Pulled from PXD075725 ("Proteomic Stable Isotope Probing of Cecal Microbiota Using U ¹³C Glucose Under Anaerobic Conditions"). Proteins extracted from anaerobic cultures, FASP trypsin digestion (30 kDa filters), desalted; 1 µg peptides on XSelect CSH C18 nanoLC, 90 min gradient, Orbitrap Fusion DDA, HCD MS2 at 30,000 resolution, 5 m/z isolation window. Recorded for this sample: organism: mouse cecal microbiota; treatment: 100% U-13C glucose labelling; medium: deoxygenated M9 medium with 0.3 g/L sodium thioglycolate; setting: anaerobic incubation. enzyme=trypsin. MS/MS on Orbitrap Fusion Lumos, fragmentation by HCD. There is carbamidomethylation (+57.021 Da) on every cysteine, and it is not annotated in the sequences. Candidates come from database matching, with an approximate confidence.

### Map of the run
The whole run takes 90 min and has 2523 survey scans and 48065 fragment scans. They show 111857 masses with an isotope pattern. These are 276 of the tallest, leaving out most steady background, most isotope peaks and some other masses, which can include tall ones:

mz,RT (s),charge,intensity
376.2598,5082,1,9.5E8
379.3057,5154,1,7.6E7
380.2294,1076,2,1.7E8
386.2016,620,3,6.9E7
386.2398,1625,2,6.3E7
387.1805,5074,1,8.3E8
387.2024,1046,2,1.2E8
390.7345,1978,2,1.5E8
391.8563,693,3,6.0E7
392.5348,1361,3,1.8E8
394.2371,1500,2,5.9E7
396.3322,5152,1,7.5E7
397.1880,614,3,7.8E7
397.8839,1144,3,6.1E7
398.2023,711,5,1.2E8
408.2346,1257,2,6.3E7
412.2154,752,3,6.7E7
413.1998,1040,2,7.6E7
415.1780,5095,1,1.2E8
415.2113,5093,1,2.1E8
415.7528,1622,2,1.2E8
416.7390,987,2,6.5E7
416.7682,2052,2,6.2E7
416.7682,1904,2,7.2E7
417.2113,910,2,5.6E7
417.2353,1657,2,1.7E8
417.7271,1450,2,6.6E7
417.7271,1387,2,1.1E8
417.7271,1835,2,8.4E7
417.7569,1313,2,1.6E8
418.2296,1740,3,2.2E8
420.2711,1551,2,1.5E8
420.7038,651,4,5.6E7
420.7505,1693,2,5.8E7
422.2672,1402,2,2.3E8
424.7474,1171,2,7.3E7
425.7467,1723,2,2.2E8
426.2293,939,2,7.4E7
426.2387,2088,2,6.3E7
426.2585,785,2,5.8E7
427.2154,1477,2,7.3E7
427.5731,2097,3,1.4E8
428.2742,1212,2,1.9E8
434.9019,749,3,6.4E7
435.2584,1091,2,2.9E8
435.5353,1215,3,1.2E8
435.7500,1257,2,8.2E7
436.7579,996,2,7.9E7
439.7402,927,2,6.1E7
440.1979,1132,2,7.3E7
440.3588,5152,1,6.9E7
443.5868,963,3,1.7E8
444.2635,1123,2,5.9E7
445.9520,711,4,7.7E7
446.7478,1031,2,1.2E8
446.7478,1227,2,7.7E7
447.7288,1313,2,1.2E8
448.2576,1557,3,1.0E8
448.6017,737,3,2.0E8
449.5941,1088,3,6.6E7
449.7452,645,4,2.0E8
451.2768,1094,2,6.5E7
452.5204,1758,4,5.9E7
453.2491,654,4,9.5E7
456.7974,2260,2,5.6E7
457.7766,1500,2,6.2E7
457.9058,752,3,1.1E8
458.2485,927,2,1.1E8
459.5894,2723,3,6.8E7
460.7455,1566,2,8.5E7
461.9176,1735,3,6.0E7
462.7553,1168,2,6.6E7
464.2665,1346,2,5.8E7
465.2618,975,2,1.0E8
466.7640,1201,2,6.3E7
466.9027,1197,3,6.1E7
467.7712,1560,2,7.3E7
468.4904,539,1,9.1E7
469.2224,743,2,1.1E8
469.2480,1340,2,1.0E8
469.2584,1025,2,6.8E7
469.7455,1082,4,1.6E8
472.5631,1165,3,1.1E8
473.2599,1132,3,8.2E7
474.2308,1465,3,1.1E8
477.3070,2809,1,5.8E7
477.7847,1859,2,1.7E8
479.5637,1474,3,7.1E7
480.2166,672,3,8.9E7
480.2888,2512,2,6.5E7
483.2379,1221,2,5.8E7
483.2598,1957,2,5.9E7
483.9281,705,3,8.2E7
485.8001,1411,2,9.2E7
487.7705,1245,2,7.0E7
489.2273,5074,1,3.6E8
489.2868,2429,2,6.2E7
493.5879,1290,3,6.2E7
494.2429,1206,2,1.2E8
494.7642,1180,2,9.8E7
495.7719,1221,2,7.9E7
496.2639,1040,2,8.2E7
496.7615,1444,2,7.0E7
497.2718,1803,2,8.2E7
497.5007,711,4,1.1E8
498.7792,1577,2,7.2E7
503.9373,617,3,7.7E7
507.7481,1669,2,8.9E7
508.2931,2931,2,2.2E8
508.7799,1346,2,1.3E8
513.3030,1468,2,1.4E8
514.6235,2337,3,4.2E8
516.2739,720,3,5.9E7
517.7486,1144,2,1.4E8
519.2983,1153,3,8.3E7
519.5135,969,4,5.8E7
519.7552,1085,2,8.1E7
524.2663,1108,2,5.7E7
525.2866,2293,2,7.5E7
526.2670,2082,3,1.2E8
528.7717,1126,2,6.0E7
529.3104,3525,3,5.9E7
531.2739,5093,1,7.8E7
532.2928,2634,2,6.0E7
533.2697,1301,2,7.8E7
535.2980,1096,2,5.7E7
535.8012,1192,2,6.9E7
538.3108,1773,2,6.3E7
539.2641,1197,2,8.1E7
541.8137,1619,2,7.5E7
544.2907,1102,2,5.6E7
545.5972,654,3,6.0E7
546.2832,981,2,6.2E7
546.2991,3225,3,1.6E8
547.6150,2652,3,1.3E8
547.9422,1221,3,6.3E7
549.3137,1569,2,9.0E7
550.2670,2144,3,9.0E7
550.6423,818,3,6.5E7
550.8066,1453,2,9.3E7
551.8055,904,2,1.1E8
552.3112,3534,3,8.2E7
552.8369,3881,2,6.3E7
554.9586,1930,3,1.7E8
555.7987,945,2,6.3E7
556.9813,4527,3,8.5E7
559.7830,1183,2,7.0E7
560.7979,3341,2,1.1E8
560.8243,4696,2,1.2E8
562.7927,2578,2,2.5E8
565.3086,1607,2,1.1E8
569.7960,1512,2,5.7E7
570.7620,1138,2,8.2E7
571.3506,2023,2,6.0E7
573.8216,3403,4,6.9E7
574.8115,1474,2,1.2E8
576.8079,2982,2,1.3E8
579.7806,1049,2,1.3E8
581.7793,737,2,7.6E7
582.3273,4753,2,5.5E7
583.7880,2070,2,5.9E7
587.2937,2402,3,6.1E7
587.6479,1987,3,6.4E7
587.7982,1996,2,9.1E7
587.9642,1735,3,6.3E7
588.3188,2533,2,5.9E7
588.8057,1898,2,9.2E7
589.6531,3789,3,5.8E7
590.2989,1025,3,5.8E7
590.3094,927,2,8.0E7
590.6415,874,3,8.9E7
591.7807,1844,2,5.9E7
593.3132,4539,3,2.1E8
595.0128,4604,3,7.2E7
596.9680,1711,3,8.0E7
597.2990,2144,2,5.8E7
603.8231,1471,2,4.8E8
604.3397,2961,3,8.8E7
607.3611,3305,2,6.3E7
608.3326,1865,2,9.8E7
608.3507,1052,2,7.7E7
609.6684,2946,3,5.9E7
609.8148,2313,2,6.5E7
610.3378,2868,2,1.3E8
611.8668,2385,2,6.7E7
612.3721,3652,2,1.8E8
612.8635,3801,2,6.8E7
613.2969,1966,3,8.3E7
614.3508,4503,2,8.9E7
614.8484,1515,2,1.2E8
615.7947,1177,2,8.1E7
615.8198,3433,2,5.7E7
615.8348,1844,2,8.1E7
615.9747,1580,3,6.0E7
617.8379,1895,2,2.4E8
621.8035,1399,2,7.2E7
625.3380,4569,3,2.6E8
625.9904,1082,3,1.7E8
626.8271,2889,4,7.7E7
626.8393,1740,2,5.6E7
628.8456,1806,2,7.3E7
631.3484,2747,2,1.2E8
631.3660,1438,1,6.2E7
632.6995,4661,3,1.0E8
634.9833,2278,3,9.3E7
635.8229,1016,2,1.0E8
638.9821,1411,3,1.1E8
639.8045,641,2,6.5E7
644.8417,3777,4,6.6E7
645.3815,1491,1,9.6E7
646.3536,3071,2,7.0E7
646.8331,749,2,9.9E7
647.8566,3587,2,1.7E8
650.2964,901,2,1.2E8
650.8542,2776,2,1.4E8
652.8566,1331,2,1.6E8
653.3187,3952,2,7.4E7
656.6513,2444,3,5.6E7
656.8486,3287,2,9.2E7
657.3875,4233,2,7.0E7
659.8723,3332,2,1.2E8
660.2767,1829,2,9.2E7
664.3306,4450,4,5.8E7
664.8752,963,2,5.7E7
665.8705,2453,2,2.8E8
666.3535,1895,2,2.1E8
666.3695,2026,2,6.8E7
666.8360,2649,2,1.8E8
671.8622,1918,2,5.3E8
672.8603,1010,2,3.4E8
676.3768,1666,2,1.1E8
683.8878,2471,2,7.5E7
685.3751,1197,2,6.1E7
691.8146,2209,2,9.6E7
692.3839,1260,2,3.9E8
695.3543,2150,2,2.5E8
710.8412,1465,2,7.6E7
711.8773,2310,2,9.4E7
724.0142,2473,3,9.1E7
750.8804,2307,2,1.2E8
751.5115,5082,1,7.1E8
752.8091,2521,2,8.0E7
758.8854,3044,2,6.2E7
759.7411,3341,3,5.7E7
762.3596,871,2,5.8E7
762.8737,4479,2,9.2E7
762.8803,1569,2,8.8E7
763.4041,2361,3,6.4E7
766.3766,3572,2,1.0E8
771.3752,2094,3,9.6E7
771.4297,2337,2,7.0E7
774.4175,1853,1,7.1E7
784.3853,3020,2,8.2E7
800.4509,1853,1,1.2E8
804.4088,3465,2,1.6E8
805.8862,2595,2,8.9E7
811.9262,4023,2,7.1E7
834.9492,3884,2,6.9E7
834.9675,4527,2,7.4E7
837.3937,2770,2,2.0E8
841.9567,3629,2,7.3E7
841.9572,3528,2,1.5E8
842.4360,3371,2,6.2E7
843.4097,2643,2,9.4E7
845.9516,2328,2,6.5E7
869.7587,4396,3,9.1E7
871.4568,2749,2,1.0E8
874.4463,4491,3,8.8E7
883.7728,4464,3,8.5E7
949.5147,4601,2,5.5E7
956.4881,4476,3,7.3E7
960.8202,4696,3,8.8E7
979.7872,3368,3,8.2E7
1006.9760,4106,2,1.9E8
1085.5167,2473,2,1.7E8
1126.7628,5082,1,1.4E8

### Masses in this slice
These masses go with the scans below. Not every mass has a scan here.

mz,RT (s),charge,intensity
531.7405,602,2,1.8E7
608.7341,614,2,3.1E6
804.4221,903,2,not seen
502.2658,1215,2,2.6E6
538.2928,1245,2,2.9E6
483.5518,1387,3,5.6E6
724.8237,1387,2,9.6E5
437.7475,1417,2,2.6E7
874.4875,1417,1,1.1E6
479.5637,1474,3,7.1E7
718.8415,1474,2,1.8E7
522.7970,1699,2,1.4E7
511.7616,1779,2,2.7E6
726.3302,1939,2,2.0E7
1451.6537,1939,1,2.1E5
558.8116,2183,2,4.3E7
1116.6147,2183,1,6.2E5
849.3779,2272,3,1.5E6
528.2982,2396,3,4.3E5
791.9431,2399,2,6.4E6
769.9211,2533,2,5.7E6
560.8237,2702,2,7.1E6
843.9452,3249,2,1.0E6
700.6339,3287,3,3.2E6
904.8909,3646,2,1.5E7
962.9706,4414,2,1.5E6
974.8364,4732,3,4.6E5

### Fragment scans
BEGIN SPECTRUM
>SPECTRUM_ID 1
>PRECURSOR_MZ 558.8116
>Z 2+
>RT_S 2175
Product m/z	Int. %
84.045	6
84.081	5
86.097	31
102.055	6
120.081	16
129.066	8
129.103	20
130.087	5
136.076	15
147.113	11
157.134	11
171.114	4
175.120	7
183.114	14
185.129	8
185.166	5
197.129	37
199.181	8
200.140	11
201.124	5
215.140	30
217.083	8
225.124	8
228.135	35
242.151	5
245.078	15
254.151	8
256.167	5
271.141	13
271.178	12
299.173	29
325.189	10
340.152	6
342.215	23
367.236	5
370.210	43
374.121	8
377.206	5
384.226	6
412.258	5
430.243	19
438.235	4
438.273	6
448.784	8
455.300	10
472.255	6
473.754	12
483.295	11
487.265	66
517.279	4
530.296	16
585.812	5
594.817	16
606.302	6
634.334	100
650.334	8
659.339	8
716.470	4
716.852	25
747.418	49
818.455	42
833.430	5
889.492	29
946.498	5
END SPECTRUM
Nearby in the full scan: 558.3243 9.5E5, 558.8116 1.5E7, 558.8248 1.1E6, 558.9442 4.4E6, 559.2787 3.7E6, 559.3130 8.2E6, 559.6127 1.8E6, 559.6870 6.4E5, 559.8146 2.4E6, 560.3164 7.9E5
Identified fragments:
mz,ion
634.334,y(6)
487.265,y(5)
747.418,y(7)
370.210,b(5)
818.455,y(8)
228.135,b(3)
86.097,Imm-L/I
299.173,b(4)
889.492,y(9)
342.215,a(5)
430.243,y(4)
120.081,Imm-F
271.178,a(4)
157.134,internal-AI-CO
200.140,a(3)
483.295,b(6)
455.300,a(6)
129.066,b(2)
185.129,internal-AI
175.120,y(1)
256.167,internal-AAI
242.151,internal-VAA
171.114,internal-VA
Putative peptide: AGVAAIFGPGTR
Est. probability: 99%
Other possibilities: none in contention

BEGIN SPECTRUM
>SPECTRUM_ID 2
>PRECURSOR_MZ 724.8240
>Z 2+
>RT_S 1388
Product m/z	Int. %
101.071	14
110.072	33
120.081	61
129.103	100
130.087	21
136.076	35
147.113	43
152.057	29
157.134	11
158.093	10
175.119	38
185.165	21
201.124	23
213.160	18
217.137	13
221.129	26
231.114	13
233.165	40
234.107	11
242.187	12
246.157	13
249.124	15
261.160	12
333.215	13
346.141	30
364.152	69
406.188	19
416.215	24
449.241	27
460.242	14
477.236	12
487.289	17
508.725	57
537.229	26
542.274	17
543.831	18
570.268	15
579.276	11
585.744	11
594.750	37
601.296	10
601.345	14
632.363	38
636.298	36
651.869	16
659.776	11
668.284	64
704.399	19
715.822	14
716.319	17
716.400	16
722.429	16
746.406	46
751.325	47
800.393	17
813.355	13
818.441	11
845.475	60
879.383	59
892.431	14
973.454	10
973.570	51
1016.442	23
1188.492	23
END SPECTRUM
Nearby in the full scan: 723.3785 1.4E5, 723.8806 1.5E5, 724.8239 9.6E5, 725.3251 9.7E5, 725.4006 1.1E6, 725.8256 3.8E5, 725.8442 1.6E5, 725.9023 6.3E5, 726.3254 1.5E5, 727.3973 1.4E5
Identified fragments:
mz,ion
668.284,y(11)++
120.081,Imm-F
879.383,y(7)
508.725,y(8)++
751.325,y(6)
233.165,a(2)
175.119,y(1)
594.750,y(10)++
636.298,y(5)
110.072,Imm-H
537.229,y(4)
1188.492,y(10)
1016.442,y(8)
406.188,y(3)
716.319,parent-NH3++
542.274,a(5)
570.268,b(5)
101.071,Imm-Q
715.822,parent-H2O++
813.355,b(7)
261.160,b(2)
659.776,y(11)-NH3++
585.744,y(10)-H2O++
158.093,y(1)-NH3
Putative peptide: IFGDHQDVMACR
Est. probability: 99%
Other possibilities: none in contention

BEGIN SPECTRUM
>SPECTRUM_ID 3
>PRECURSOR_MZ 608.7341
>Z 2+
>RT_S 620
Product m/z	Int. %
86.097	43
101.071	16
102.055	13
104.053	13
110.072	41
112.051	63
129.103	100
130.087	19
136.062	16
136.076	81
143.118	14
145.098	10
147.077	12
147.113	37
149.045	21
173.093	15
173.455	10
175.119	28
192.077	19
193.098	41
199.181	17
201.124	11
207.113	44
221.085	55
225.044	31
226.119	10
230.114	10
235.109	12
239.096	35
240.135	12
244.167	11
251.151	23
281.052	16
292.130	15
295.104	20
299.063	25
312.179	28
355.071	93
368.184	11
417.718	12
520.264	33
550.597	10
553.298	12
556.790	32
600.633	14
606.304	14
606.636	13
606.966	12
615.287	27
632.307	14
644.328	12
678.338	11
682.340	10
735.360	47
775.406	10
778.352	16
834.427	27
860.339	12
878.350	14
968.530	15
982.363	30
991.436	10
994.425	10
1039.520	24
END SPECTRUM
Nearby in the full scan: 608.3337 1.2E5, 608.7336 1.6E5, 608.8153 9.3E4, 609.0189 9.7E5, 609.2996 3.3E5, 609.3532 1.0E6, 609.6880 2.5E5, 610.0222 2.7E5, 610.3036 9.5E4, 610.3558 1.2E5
Identified fragments:
mz,ion
129.103,y(1)-H2O
136.076,Imm-Y
207.113,a(2)
147.113,y(1)
982.363,y(8)
130.087,y(1)-NH3
292.130,b(3)
102.055,Imm-E
235.109,b(2)
Putative peptide: AYGAEEECCK
Est. probability: 90%
Other possibilities: none in contention

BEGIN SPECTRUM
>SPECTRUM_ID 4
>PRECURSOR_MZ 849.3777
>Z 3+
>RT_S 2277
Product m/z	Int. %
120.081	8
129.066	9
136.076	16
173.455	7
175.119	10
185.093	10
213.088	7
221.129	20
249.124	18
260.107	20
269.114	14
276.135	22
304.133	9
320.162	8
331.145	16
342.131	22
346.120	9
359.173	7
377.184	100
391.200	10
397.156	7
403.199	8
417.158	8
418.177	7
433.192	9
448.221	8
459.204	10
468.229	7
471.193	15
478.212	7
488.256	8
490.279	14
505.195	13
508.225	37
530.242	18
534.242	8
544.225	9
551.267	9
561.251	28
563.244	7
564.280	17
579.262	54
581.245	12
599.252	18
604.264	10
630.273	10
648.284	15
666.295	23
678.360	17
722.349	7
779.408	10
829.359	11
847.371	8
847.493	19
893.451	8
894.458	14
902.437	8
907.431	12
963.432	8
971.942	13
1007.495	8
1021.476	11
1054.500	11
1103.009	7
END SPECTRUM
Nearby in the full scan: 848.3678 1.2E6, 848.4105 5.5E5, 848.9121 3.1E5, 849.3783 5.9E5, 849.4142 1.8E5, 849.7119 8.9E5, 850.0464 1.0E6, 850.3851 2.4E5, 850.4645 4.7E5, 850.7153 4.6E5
Identified fragments:
mz,ion
342.131,b(3)
678.360,y(6)
136.076,Imm-Y
490.279,y(4)
971.942,y(17)++
505.195,b(4)
1021.476,y(18)++
175.119,y(1)
604.264,b(5)
185.093,a(2)
459.204,internal-YGTH
779.408,y(7)
1007.495,y(9)
120.081,Imm-F
963.432,y(17)-NH3++
893.451,y(8)
320.162,internal-VYG
213.088,b(2)
1103.009,y(19)++
Putative peptide: DPEYVYGTHNEAYNNTSTPAFR
Est. probability: 90%
Other possibilities: none in contention

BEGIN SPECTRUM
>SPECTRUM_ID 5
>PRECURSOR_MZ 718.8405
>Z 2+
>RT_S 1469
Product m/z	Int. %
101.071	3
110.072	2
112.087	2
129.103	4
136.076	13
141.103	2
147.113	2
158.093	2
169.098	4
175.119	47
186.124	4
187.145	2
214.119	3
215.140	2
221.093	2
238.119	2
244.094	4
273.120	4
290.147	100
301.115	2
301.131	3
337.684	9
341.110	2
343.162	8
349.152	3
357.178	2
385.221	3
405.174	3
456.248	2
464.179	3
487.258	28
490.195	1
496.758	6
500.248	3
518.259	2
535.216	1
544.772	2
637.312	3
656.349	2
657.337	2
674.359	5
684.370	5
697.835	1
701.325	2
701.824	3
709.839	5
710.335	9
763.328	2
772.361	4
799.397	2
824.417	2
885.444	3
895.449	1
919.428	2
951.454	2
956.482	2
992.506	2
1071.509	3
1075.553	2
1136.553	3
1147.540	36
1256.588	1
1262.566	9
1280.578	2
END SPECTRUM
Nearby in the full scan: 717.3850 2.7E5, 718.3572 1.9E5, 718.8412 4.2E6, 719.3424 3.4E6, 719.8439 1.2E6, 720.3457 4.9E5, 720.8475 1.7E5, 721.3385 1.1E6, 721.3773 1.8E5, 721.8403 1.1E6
Identified fragments:
mz,ion
290.147,y(2)
175.119,y(1)
1147.540,b(10)
487.258,y(8)++
136.076,Imm-Y
710.335,parent-NH3++
1262.566,b(11)
674.359,y(5)
709.839,parent-H2O++
772.361,y(6)-NH3
273.120,y(2)-NH3
244.094,internal-QD
637.312,y(11)++
385.221,internal-LDR
101.071,Imm-Q
1071.509,y(9)-NH3
885.444,y(7)-NH3
405.174,y(3)
464.179,b(4)
500.248,y(4)-H2O
349.152,b(3)
518.259,y(4)
158.093,y(1)-NH3
657.337,y(5)-NH3
656.349,y(5)-H2O
956.482,y(8)-NH3
763.328,b(7)
919.428,b(8)
221.093,b(2)
544.772,y(9)++
301.115,internal-GQD
112.087,Imm-R-NH3
535.216,b(5)
1256.588,y(11)-NH3
Putative peptide: YGQDALDRIDDR
Est. probability: 99%
Other possibilities: none in contention

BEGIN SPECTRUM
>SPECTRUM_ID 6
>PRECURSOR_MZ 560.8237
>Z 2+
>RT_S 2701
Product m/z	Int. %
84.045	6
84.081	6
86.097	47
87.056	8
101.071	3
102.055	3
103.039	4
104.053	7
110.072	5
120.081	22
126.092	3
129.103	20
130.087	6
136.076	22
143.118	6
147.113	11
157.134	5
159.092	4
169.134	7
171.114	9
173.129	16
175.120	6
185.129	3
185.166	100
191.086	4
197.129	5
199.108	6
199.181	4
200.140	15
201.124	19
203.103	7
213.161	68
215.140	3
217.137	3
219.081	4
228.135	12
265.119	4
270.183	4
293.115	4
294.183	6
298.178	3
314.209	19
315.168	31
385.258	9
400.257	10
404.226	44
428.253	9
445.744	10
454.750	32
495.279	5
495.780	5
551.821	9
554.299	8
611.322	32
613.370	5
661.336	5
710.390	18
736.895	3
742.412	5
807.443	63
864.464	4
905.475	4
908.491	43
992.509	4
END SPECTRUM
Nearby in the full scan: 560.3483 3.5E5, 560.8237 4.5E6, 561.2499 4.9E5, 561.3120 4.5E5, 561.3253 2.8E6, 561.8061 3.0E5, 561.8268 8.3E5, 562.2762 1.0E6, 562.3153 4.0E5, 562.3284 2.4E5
Identified fragments:
mz,ion
185.166,a(2)
213.161,b(2)
807.443,y(7)
86.097,Imm-L/I
404.226,y(7)++
908.491,y(8)
454.750,y(8)++
611.322,y(5)
120.081,Imm-F
136.076,Imm-Y
129.103,y(1)-H2O
314.209,b(3)
201.124,internal-VT
710.390,y(6)
173.129,internal-VT-CO
147.113,y(1)
445.744,y(8)-H2O++
551.821,parent-H2O++
171.114,internal-TP-CO
554.299,y(4)
169.134,internal-PV-CO
199.108,internal-TP
294.183,y(2)
130.087,y(1)-NH3
84.081,Imm-K-NH3
661.336,internal-PVGPYF
197.129,internal-PV
495.780,y(9)-H2O++ iso1
495.279,y(9)-H2O++
298.178,internal-VTP
Putative peptide: LVTPVGPYFK
Est. probability: 99%
Other possibilities: none in contention

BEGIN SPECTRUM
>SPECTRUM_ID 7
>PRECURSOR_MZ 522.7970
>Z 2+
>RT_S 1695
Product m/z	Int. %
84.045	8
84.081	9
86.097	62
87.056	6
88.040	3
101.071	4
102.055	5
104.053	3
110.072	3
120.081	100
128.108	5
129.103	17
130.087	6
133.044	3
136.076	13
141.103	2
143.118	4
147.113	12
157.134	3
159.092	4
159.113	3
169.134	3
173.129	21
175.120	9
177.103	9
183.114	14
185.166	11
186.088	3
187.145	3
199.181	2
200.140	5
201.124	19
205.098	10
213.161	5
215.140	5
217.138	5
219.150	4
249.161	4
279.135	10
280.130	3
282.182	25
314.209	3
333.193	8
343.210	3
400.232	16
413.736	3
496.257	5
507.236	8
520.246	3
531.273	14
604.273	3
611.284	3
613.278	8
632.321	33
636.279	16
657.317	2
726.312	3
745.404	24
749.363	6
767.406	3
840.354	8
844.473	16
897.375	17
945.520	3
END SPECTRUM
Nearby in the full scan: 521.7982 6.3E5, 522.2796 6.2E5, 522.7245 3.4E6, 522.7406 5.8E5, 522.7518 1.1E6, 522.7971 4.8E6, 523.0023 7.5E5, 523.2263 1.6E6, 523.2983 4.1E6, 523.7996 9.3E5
Identified fragments:
mz,ion
86.097,Imm-L/I
632.321,y(6)
282.182,b(3)-H2O
745.404,y(7)
173.129,a(2)
201.124,b(2)
400.232,y(4)
844.473,y(8)
531.273,y(5)
183.114,b(2)-H2O
185.166,internal-VL-CO
175.120,y(1)
213.161,internal-VL
215.140,internal-LT
343.210,y(3)
104.053,Imm-M
187.145,internal-LT-CO
413.736,y(8)-H2O++
945.520,y(9)
314.209,internal-TVL
Putative peptide: VTVLTMGPAR
Est. probability: 99%
Other possibilities: none in contention

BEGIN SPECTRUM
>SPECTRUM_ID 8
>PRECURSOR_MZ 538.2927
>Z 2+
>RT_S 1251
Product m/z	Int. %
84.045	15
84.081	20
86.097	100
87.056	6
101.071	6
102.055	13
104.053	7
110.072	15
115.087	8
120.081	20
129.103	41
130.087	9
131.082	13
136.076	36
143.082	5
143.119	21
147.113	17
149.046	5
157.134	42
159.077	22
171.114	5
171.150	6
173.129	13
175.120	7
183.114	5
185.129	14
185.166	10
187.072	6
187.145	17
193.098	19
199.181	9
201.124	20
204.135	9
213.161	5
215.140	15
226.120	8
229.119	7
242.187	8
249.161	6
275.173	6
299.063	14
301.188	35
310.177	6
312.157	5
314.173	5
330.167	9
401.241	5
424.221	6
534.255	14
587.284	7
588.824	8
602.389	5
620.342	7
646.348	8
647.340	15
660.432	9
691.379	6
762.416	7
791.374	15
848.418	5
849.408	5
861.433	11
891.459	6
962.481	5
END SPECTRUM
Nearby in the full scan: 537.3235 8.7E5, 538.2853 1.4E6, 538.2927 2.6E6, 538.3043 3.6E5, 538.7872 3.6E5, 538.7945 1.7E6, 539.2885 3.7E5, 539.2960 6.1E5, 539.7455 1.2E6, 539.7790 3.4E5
Identified fragments:
mz,ion
86.097,Imm-L/I
157.134,a(2)
129.103,y(1)-H2O
136.076,Imm-Y
301.188,y(3)
84.081,Imm-K-NH3
147.113,y(1)
84.045,Imm-E-H2O
185.129,b(2)
102.055,Imm-E
130.087,y(1)-NH3
204.135,y(2)
620.342,y(6)
762.416,y(8)
891.459,y(9)
691.379,y(7)
314.173,b(3)
Putative peptide: AIEAAGYVPGK
Est. probability: 99%
Other possibilities: none in contention

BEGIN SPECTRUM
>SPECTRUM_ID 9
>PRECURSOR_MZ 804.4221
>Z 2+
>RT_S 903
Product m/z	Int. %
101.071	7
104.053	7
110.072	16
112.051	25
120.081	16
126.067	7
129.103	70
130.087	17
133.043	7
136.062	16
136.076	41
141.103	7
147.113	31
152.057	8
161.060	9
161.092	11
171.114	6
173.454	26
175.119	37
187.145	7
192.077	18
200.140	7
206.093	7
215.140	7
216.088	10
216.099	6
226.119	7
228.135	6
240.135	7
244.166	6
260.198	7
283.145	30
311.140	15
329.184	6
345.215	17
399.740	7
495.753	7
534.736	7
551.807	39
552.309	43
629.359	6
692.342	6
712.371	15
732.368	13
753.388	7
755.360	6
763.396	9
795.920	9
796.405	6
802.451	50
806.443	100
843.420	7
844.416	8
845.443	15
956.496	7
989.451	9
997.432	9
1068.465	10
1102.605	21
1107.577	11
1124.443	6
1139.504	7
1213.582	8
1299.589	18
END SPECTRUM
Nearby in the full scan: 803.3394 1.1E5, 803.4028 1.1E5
Identified fragments:
mz,ion
129.103,y(1)-H2O
136.076,Imm-Y
147.113,y(1)
283.145,b(3)-H2O
130.087,y(1)-NH3
845.443,y(8)
732.368,y(7)
1107.577,y(10)
795.920,parent-NH3++
763.396,b(7)
Putative peptide: KGDTVYVLAGEDRGK
Est. probability: 70%
Other possibilities: none in contention

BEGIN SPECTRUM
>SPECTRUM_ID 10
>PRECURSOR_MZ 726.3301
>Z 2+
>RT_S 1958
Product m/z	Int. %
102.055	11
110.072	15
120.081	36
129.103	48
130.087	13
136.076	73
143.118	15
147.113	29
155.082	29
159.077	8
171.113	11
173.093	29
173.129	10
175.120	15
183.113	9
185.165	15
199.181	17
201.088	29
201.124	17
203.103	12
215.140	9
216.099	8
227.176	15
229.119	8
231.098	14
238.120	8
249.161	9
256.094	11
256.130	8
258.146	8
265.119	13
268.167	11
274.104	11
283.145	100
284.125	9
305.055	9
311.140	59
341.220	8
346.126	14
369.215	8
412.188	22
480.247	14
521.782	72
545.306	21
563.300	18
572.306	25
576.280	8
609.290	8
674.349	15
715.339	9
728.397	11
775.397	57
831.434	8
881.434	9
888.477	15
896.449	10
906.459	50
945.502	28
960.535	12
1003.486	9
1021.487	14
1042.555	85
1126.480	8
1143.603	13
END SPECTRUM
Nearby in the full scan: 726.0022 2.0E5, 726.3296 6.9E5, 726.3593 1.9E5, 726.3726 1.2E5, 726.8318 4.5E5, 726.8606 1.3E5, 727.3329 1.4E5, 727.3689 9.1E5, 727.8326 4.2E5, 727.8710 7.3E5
Identified fragments:
mz,ion
906.459,y(8)
129.103,y(1)-H2O
120.081,Imm-F
173.093,a(2)
147.113,y(1)
201.088,b(2)
480.247,y(4)
1021.487,y(9)
130.087,y(1)-NH3
102.055,Imm-E
1003.486,y(9)-H2O
284.125,b(3)-H2O
258.146,y(2)-H2O
609.290,y(5)
Putative peptide: AETEDPSLEGFEK
Est. probability: 99%
Other possibilities: none in contention

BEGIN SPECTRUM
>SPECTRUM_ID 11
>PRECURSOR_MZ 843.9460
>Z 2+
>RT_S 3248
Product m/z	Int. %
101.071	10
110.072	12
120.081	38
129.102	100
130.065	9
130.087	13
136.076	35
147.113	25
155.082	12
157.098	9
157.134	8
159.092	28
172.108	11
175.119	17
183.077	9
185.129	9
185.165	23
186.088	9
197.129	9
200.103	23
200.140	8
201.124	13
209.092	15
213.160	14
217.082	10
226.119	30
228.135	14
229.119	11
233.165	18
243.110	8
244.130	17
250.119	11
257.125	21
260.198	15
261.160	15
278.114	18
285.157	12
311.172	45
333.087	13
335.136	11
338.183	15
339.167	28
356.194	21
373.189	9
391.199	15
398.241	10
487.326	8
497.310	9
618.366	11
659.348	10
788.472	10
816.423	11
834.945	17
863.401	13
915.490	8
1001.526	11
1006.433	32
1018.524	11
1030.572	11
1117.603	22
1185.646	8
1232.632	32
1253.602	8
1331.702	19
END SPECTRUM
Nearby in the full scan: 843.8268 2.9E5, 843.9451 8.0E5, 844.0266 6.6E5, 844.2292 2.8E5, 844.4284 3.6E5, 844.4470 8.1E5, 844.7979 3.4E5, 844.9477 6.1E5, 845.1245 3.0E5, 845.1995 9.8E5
Identified fragments:
mz,ion
129.102,y(1)-H2O
1232.632,y(12)
339.167,b(4)-NH3
147.113,y(1)
200.103,b(2)
1117.603,y(11)
356.194,b(4)
257.125,b(3)
1331.702,y(13)
834.945,parent-H2O++
260.198,y(2)
338.183,b(4)-H2O
228.135,internal-AGV
130.087,y(1)-NH3
1030.572,y(10)
618.366,y(5)
172.108,a(2)
101.071,a(1)
788.472,y(7)
373.189,internal-LMQ
183.077,b(2)-NH3
487.326,y(4)
243.110,internal-GGQ
Putative peptide: QAGVVDSGGQGLMQVLK
Est. probability: 99%
Other possibilities: none in contention

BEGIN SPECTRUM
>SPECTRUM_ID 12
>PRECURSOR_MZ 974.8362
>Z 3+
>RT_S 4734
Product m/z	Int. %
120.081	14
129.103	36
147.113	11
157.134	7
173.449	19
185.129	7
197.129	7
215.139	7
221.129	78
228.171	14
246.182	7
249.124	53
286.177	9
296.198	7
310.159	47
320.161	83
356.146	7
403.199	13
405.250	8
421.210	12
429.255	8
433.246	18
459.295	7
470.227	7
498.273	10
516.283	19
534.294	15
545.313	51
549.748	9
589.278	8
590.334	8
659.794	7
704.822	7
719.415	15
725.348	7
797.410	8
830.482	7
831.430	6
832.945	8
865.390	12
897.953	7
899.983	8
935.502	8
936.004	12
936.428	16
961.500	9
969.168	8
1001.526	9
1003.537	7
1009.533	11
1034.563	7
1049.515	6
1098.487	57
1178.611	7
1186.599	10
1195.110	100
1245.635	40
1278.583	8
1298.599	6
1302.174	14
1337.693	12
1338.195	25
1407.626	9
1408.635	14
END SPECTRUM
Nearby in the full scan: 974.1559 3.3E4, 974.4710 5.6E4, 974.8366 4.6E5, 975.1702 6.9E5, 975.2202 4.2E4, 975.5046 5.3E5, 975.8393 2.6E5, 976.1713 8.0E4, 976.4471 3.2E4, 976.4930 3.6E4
Identified fragments:
mz,ion
1195.110,y(22)++
320.161,b(3)
221.129,a(2)
249.124,b(2)
545.313,y(5)
1245.635,y(23)++
129.103,y(1)-H2O
1338.195,y(25)++ iso1
516.283,b(5)-H2O
433.246,b(4)
534.294,b(5)
120.081,Imm-F
1302.174,y(24)++
1337.693,y(25)++
147.113,y(1)
1186.599,y(22)-NH3++
286.177,internal-ALT
832.945,y(15)++
405.250,a(4)
969.168,parent-NH3+++
356.146,internal-PEE
197.129,internal-LT-H2O
185.129,internal-AL
830.482,y(8)
215.139,internal-LT
157.134,internal-AL-CO
Putative peptide: TFALTPEEIANAPKEFEGFATLPLMGK
Est. probability: 90%
Other possibilities: none in contention

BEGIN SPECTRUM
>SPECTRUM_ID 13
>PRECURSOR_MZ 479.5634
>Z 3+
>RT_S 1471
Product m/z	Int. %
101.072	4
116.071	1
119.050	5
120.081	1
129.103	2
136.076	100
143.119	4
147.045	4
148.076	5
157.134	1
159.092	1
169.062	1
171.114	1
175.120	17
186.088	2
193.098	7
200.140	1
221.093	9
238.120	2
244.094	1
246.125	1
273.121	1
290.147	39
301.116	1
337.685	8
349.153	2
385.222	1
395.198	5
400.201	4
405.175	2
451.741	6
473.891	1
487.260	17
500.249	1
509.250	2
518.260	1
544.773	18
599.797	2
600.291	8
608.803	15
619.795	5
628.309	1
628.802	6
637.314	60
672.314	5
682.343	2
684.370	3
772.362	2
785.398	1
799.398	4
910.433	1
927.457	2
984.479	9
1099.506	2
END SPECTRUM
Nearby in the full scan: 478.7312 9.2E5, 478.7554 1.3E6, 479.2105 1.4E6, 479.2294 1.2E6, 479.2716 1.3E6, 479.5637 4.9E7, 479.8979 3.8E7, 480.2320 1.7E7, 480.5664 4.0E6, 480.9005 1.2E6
The same neutral mass as scan 5, in a different charge state and at about the same time. Shared peaks include scan 5's b(3), y(1), y(2), y(3), y(4), y(8)++, y(9)++ and y(11)++.
Identified fragments:
mz,ion
136.076,Imm-Y
637.314,y(11)++
290.147,y(2)
544.773,y(9)++
487.260,y(8)++
175.120,y(1)
608.803,y(10)++
221.093,b(2)
337.685,y(5)++
600.291,y(10)-NH3++
193.098,a(2)
628.802,y(11)-NH3++
451.741,y(7)++
395.198,y(6)++
101.072,Imm-Q
599.797,y(10)-H2O++
772.362,y(6)-NH3
349.153,b(3)
405.175,y(3)
186.088,internal-GQ
473.891,parent-NH3+++
301.116,internal-GQD
244.094,internal-QD
385.222,internal-LDR
518.260,y(4)
628.309,y(11)-H2O++
500.249,y(4)-H2O
273.121,y(2)-NH3
Putative peptide: YGQDALDRIDDR
Est. probability: 99%
Other possibilities: none in contention

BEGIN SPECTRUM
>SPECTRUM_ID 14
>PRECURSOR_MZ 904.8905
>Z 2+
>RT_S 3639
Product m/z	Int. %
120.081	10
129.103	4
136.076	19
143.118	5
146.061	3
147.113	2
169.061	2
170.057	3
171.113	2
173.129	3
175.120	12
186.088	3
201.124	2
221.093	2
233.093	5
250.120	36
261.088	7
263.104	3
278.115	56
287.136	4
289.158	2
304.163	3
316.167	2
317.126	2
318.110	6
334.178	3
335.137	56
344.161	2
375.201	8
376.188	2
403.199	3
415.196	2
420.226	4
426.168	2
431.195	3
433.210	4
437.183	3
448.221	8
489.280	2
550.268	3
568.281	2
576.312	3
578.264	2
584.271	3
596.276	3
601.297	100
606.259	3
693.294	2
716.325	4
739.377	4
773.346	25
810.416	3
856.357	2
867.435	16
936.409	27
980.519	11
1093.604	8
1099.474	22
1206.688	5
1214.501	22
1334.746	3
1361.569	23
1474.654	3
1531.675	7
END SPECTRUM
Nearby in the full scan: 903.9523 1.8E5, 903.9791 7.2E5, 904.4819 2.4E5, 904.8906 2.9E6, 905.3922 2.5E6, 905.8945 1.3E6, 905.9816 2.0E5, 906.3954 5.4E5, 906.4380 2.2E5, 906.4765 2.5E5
Identified fragments:
mz,ion
601.297,y(5)
278.115,b(2)
335.137,b(3)
250.120,a(2)
936.409,y(8)
773.346,y(7)
1361.569,y(11)
1214.501,y(10)
1099.474,y(9)
136.076,Imm-Y
175.120,y(1)
120.081,Imm-F
375.201,y(3)
448.221,b(4)
261.088,b(2)-NH3
1531.675,y(13)
318.110,b(3)-NH3
143.118,internal-GL-CO
420.226,a(4)
716.325,y(6)
287.136,y(2)-NH3
433.210,internal-GLFD
304.163,y(2)
1474.654,y(12)
334.178,internal-YGL
584.271,y(5)-NH3
263.104,internal-FD
431.195,b(4)-NH3
171.113,internal-GL
426.168,internal-FDY
221.093,internal-YG
578.264,b(5)-NH3
856.357,b(7)-NH3
317.126,b(3)-H2O
376.188,internal-LFD
693.294,b(6)-NH3
Putative peptide: NYGLFDYYGDPEAER
Est. probability: 99%
Other possibilities: none in contention
Likely also present: GQTGQQLLLGAYSSLNR/2 at m/z 903.48, with b(2) 186.088, y(4) 489.280, y(5) 576.312, y(6) 739.377, y(7) 810.416, y(8) 867.435, y(9) 980.519, y(10) 1093.604, y(11) 1206.688, y(12) 1334.746

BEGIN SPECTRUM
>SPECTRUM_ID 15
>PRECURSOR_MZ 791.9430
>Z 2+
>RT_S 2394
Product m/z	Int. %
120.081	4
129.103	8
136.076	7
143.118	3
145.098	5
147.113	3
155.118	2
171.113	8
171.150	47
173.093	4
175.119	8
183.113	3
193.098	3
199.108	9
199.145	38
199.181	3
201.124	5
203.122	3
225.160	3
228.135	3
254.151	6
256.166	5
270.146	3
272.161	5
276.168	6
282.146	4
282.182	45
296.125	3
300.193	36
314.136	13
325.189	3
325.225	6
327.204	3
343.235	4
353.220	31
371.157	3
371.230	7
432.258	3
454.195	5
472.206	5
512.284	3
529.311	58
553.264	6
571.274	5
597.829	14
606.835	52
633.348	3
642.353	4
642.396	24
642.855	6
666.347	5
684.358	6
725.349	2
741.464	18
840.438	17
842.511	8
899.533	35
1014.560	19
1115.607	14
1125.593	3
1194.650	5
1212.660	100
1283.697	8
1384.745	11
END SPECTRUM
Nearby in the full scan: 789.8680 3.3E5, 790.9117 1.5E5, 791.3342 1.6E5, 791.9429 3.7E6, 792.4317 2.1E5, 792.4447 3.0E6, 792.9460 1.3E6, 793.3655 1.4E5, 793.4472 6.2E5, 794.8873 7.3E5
Identified fragments:
mz,ion
1212.660,y(12)
529.311,y(5)
606.835,y(12)++
171.150,a(2)
282.182,b(3)-H2O
199.145,b(2)
300.193,b(3)
899.533,y(9)
353.220,b(4)-H2O
642.396,y(6)
1014.560,y(10)
741.464,y(7)
1115.607,y(11)
597.829,y(12)-H2O++
314.136,internal-PTD
1384.745,y(14)
199.108,internal-PT
171.113,internal-PT-CO
842.511,y(8)
175.119,y(1)
1283.697,y(13)
371.230,b(4)
254.151,internal-PGV
684.358,b(7)
642.855,y(13)++ iso1
276.168,y(2)
272.161,internal-VTA
571.274,internal-PTDGTV
1194.650,y(12)-H2O
472.206,internal-PTDGT
145.098,internal-TA-CO
666.347,b(7)-H2O
201.124,internal-VT
343.235,a(4)
642.353,y(13)++
173.093,internal-TA
183.113,internal-VT-H2O
296.125,internal-PTD-H2O
371.157,internal-PTDG
512.284,y(5)-NH3
270.146,internal-TAP
432.258,y(4)
633.348,y(13)-H2O++
Putative peptide: VVTAPTDGTVLPGVTR
Est. probability: 99%
Other possibilities: none in contention

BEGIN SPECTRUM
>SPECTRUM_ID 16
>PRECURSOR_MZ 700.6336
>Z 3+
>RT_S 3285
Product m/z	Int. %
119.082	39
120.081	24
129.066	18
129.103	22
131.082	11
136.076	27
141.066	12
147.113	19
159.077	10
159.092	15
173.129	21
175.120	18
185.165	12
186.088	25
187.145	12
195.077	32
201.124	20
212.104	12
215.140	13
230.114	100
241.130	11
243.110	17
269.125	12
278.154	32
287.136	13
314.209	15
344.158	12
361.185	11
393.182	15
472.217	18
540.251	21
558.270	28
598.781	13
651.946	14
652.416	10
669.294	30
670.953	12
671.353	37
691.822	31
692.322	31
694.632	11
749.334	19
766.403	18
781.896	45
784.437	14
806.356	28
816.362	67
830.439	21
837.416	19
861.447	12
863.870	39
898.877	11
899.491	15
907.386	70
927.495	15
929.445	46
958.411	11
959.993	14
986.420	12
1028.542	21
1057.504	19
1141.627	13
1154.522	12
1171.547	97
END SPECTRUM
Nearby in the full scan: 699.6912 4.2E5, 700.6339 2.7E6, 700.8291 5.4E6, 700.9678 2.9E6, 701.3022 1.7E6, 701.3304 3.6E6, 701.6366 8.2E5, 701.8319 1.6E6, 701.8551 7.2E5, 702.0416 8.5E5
Identified fragments:
mz,ion
907.386,y(14)++
863.870,y(13)++
671.353,y(5)
692.322,y(10)++ iso1
691.822,y(10)++
806.356,y(12)++
558.270,y(4)
136.076,Imm-Y
186.088,b(3)
749.334,y(11)++
129.066,b(2)
175.120,y(1)
159.092,Imm-W
784.437,y(6)
287.136,b(4)
598.781,y(9)++
986.420,y(16)++
269.125,b(4)-H2O
898.877,y(14)-NH3++
694.632,parent-H2O+++
Putative peptide: AGGTSDNDWCDHILGYYR
Est. probability: 99%
Other possibilities: none in contention
Likely also present: TQNQLFEFDMK/2 at m/z 700.83, with y(1) 147.113, b(2) 230.114, y(2) 278.154, b(3) 344.158, y(3) 393.182, b(4) 472.217, y(4) 540.251, y(5) 669.294, y(6) 816.362, y(7) 929.445, y(8) 1057.504, y(9) 1171.547

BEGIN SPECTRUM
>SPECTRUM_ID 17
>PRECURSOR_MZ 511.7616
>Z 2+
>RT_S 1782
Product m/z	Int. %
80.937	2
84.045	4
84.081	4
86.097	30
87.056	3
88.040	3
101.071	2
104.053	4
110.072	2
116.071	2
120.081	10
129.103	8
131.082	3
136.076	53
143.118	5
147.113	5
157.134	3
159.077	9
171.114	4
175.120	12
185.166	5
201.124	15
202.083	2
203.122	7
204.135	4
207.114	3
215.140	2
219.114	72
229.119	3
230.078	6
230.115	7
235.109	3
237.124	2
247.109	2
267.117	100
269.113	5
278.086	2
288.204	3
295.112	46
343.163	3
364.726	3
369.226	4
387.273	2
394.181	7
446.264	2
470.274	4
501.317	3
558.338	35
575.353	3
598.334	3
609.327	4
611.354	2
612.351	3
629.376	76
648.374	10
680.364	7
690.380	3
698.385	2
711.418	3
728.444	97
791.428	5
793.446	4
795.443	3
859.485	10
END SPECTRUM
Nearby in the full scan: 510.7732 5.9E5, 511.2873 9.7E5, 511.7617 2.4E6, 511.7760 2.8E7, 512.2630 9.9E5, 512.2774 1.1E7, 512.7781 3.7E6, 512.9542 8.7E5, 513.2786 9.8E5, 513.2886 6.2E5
Identified fragments:
mz,ion
136.076,Imm-Y
86.097,Imm-L/I
129.103,y(1)-H2O
680.364,y(6)
230.078,b(2)
147.113,y(1)
84.081,Imm-K-NH3
609.327,y(5)
84.045,Imm-E-H2O
793.446,y(7)
204.135,y(2)
343.163,b(3)
88.040,Imm-D
87.056,a(1)
446.264,y(4)
202.083,a(2)
Putative peptide: NDLAYLEGK
Est. probability: 75%
Other possibilities: none in contention
Likely also present: YMVAGNVLR/2 at m/z 511.78, with y(1) 175.120, y(2) 288.204, b(2) 295.112, y(3) 387.273, b(3) 394.181, y(4) 501.317, y(5) 558.338, y(6) 629.376, y(7) 728.444, y(8) 859.485

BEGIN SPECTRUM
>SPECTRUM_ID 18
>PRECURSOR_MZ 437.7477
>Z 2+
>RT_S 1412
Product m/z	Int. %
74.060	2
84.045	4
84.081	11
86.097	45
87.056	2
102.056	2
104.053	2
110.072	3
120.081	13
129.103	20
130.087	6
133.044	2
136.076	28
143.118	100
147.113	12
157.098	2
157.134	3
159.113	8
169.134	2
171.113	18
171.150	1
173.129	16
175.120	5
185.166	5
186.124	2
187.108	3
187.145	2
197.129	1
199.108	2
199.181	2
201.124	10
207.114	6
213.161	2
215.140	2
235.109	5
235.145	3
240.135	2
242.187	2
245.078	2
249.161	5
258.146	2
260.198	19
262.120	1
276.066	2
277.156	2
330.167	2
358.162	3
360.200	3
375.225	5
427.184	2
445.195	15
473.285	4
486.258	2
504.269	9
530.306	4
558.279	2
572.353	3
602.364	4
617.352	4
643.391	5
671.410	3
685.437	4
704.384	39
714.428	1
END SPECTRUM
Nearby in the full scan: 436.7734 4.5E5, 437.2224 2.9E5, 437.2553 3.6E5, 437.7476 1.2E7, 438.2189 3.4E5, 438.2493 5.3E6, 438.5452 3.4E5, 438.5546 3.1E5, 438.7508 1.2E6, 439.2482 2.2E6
Identified fragments:
mz,ion
143.118,a(2)
86.097,Imm-L/I
704.384,y(6)
129.103,y(1)-H2O
260.198,y(2)
171.113,b(2)
173.129,internal-SI-CO
445.195,internal-SIED
147.113,y(1)
84.081,Imm-K-NH3
201.124,internal-SI
504.269,y(4)
159.113,internal-VS-CO
130.087,y(1)-NH3
375.225,y(3)
617.352,y(5)
84.045,Imm-E-H2O
187.108,internal-VS
358.162,internal-IED
330.167,internal-SIE
258.146,b(3)
245.078,internal-ED
486.258,y(4)-H2O
102.056,Imm-E
242.187,y(2)-H2O
240.135,b(3)-H2O
Putative peptide: AVSIEDIK
Est. probability: 95%
Other possibilities: none in contention

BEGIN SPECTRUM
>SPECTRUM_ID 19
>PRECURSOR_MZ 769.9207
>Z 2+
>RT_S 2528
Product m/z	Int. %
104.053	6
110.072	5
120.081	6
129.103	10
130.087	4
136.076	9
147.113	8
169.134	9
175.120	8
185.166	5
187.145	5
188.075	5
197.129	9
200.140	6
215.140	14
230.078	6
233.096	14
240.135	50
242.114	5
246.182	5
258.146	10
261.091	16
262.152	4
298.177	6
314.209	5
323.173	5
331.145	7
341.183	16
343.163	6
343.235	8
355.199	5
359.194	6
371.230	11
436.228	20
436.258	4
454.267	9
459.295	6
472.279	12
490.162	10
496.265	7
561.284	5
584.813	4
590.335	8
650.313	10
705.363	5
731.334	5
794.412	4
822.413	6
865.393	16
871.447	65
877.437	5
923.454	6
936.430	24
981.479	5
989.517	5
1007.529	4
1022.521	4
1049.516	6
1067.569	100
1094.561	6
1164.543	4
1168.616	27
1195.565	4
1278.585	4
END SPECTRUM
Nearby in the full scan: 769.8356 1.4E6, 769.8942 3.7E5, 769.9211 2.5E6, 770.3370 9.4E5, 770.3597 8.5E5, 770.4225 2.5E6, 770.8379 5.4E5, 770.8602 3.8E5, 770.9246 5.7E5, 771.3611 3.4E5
Identified fragments:
mz,ion
1067.569,y(11)
871.447,y(9)
240.135,b(3)-H2O
1168.616,y(12)
436.228,y(9)++
215.140,internal-IT
233.096,internal-MT
472.279,b(5)
371.230,b(4)
258.146,b(3)
169.134,internal-PV-CO
454.267,b(5)-H2O
197.129,internal-PV
343.235,a(4)
175.120,y(1)
298.177,internal-TPV
104.053,Imm-M
561.284,y(5)
314.209,internal-VIT
187.145,internal-IT-CO
584.813,y(12)++
Putative peptide: ASVITPVPGGVGPMTR
Est. probability: 90%
Other possibilities: none in contention

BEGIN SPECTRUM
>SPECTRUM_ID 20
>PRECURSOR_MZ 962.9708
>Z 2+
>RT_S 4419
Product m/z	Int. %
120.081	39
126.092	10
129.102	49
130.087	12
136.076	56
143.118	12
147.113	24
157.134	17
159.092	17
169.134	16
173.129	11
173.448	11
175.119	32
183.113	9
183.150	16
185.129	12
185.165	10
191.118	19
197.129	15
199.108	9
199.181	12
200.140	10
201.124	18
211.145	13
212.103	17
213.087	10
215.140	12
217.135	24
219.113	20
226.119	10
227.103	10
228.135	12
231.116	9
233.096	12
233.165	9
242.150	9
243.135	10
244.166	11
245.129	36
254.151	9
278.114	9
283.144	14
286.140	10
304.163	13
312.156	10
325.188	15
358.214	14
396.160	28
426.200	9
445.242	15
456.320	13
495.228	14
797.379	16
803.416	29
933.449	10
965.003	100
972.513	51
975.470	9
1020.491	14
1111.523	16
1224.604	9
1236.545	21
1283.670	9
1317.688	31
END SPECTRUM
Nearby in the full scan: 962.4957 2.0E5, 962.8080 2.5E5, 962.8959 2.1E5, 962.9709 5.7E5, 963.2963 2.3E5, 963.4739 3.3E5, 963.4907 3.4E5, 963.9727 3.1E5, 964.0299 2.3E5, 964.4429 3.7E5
Identified fragments:
mz,ion
129.102,y(1)-H2O
120.081,Imm-F
803.416,y(7)
147.113,y(1)
1236.545,y(11)
219.113,b(2)
191.118,a(2)
797.379,y(14)++
130.087,y(1)-NH3
975.470,y(9)
Putative peptide: AFIPFITCGDPDLETTK
Est. probability: 90%
Other possibilities: none in contention

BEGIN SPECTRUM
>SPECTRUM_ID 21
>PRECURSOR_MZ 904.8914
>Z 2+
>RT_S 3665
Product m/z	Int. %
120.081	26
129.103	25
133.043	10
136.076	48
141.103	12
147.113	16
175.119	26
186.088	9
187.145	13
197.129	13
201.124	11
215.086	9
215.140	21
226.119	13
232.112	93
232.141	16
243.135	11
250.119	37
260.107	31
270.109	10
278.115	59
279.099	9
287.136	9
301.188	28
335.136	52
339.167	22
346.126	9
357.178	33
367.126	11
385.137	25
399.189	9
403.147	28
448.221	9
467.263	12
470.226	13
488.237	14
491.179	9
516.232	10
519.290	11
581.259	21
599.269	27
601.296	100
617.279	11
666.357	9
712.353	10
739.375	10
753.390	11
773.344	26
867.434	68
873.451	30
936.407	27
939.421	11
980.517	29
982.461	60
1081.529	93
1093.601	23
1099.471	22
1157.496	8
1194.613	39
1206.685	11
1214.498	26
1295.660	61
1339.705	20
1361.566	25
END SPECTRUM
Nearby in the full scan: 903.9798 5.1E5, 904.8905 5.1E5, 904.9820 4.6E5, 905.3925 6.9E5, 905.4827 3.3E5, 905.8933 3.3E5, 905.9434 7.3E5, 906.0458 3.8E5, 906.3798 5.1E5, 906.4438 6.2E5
Same precursor as scan 14 and at about the same time. Recurring here: that scan's b(4), y(1), y(5), y(7), y(8), y(9), y(10) and y(11).
Identified fragments:
mz,ion
601.296,y(5)
278.115,b(2)
335.136,b(3)
136.076,Imm-Y
250.119,a(2)
260.107,b(2)-H2O
936.407,y(8)
1214.498,y(10)
175.119,y(1)
120.081,Imm-F
773.344,y(7)
1361.566,y(11)
1099.471,y(9)
270.109,internal-GDP
287.136,y(2)-NH3
448.221,b(4)
Putative peptide: NYGLFDYYGDPEAER
Est. probability: 99%
Other possibilities: none in contention
Likely also present: GQTGQQLLLGAYSSLNR/2 at m/z 903.48, with b(2) 186.088, y(6) 739.375, y(8) 867.434, y(9) 980.517, y(10) 1093.601, y(11) 1206.685

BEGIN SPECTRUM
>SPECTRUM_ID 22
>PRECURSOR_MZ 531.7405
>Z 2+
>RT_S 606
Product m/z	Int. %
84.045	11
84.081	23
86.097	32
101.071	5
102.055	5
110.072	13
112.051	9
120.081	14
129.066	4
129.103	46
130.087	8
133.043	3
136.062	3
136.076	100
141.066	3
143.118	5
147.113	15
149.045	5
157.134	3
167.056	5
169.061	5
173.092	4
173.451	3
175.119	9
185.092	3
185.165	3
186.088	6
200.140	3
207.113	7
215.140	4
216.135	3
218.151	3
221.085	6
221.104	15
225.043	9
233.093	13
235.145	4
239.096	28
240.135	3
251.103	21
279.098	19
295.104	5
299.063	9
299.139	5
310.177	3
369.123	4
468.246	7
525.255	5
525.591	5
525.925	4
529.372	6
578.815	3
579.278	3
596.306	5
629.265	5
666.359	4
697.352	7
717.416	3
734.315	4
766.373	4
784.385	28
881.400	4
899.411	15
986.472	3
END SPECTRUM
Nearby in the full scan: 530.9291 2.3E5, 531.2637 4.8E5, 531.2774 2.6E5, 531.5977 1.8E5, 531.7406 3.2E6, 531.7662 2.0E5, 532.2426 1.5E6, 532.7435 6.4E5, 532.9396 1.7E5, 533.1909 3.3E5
Identified fragments:
mz,ion
136.076,Imm-Y
129.103,y(1)-H2O
784.385,y(7)
84.081,Imm-K-NH3
251.103,a(2)
279.098,b(2)
899.411,y(8)
147.113,y(1)
84.045,Imm-Q-NH3
130.087,y(1)-NH3
468.246,y(4)
697.352,y(6)
596.306,y(5)
101.071,Imm-Q
881.400,y(8)-H2O
766.373,y(7)-H2O
579.278,y(5)-NH3
310.177,y(2)
Putative peptide: YDSTQGTYK
Est. probability: 99%
Other possibilities: none in contention

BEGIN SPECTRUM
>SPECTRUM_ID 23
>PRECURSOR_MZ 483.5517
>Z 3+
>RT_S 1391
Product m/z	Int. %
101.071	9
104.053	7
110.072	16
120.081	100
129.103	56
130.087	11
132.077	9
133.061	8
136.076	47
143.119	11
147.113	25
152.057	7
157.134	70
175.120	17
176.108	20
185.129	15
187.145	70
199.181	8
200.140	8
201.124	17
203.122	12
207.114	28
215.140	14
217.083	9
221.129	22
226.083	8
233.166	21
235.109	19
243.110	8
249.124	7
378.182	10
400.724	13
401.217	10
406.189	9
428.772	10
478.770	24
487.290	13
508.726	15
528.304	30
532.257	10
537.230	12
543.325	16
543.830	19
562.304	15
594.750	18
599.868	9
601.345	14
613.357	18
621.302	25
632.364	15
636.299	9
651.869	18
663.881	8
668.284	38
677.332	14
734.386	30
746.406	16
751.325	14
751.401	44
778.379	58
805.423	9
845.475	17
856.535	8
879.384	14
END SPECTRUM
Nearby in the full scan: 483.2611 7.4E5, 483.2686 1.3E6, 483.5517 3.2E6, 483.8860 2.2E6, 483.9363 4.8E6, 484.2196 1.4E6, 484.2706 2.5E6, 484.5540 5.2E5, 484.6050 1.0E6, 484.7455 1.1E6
Same neutral mass as scan 2, in a different charge state and at about the same time. The peaks in common include that scan's y(3), y(4), y(5), y(6), y(7), y(8)++, y(10)++ and y(11)++.
Identified fragments:
mz,ion
120.081,Imm-F
668.284,y(11)++
233.166,a(2)
594.750,y(10)++
175.120,y(1)
110.072,Imm-H
508.726,y(8)++
751.325,y(6)
879.384,y(7)
537.230,y(4)
406.189,y(3)
101.071,Imm-Q
636.299,y(5)
104.053,Imm-M
Putative peptide: IFGDHQDVMACR
Est. probability: 99%
Other possibilities: none in contention

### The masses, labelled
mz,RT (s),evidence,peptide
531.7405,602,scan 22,YDSTQGTYK
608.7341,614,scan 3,AYGAEEECCK
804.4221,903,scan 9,KGDTVYVLAGEDRGK (uncertain)
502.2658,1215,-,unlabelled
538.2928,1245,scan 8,AIEAAGYVPGK
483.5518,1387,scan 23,IFGDHQDVMACR
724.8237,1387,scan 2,IFGDHQDVMACR
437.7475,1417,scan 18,AVSIEDIK
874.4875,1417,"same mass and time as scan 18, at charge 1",AVSIEDIK
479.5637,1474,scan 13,YGQDALDRIDDR
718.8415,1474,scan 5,YGQDALDRIDDR
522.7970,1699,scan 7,VTVLTMGPAR
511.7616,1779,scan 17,NDLAYLEGK (uncertain)
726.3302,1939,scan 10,AETEDPSLEGFEK
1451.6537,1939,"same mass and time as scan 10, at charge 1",AETEDPSLEGFEK
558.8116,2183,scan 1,AGVAAIFGPGTR
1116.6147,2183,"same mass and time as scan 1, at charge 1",AGVAAIFGPGTR
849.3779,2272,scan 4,DPEYVYGTHNEAYNNTSTPAFR
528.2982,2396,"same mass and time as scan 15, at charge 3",VVTAPTDGTVLPGVTR
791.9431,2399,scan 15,VVTAPTDGTVLPGVTR
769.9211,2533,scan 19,ASVITPVPGGVGPMTR
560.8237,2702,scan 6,LVTPVGPYFK
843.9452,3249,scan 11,QAGVVDSGGQGLMQVLK
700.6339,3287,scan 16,AGGTSDNDWCDHILGYYR
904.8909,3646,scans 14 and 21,NYGLFDYYGDPEAER
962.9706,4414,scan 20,AFIPFITCGDPDLETTK
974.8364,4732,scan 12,TFALTPEEIANAPKEFEGFATLPLMGK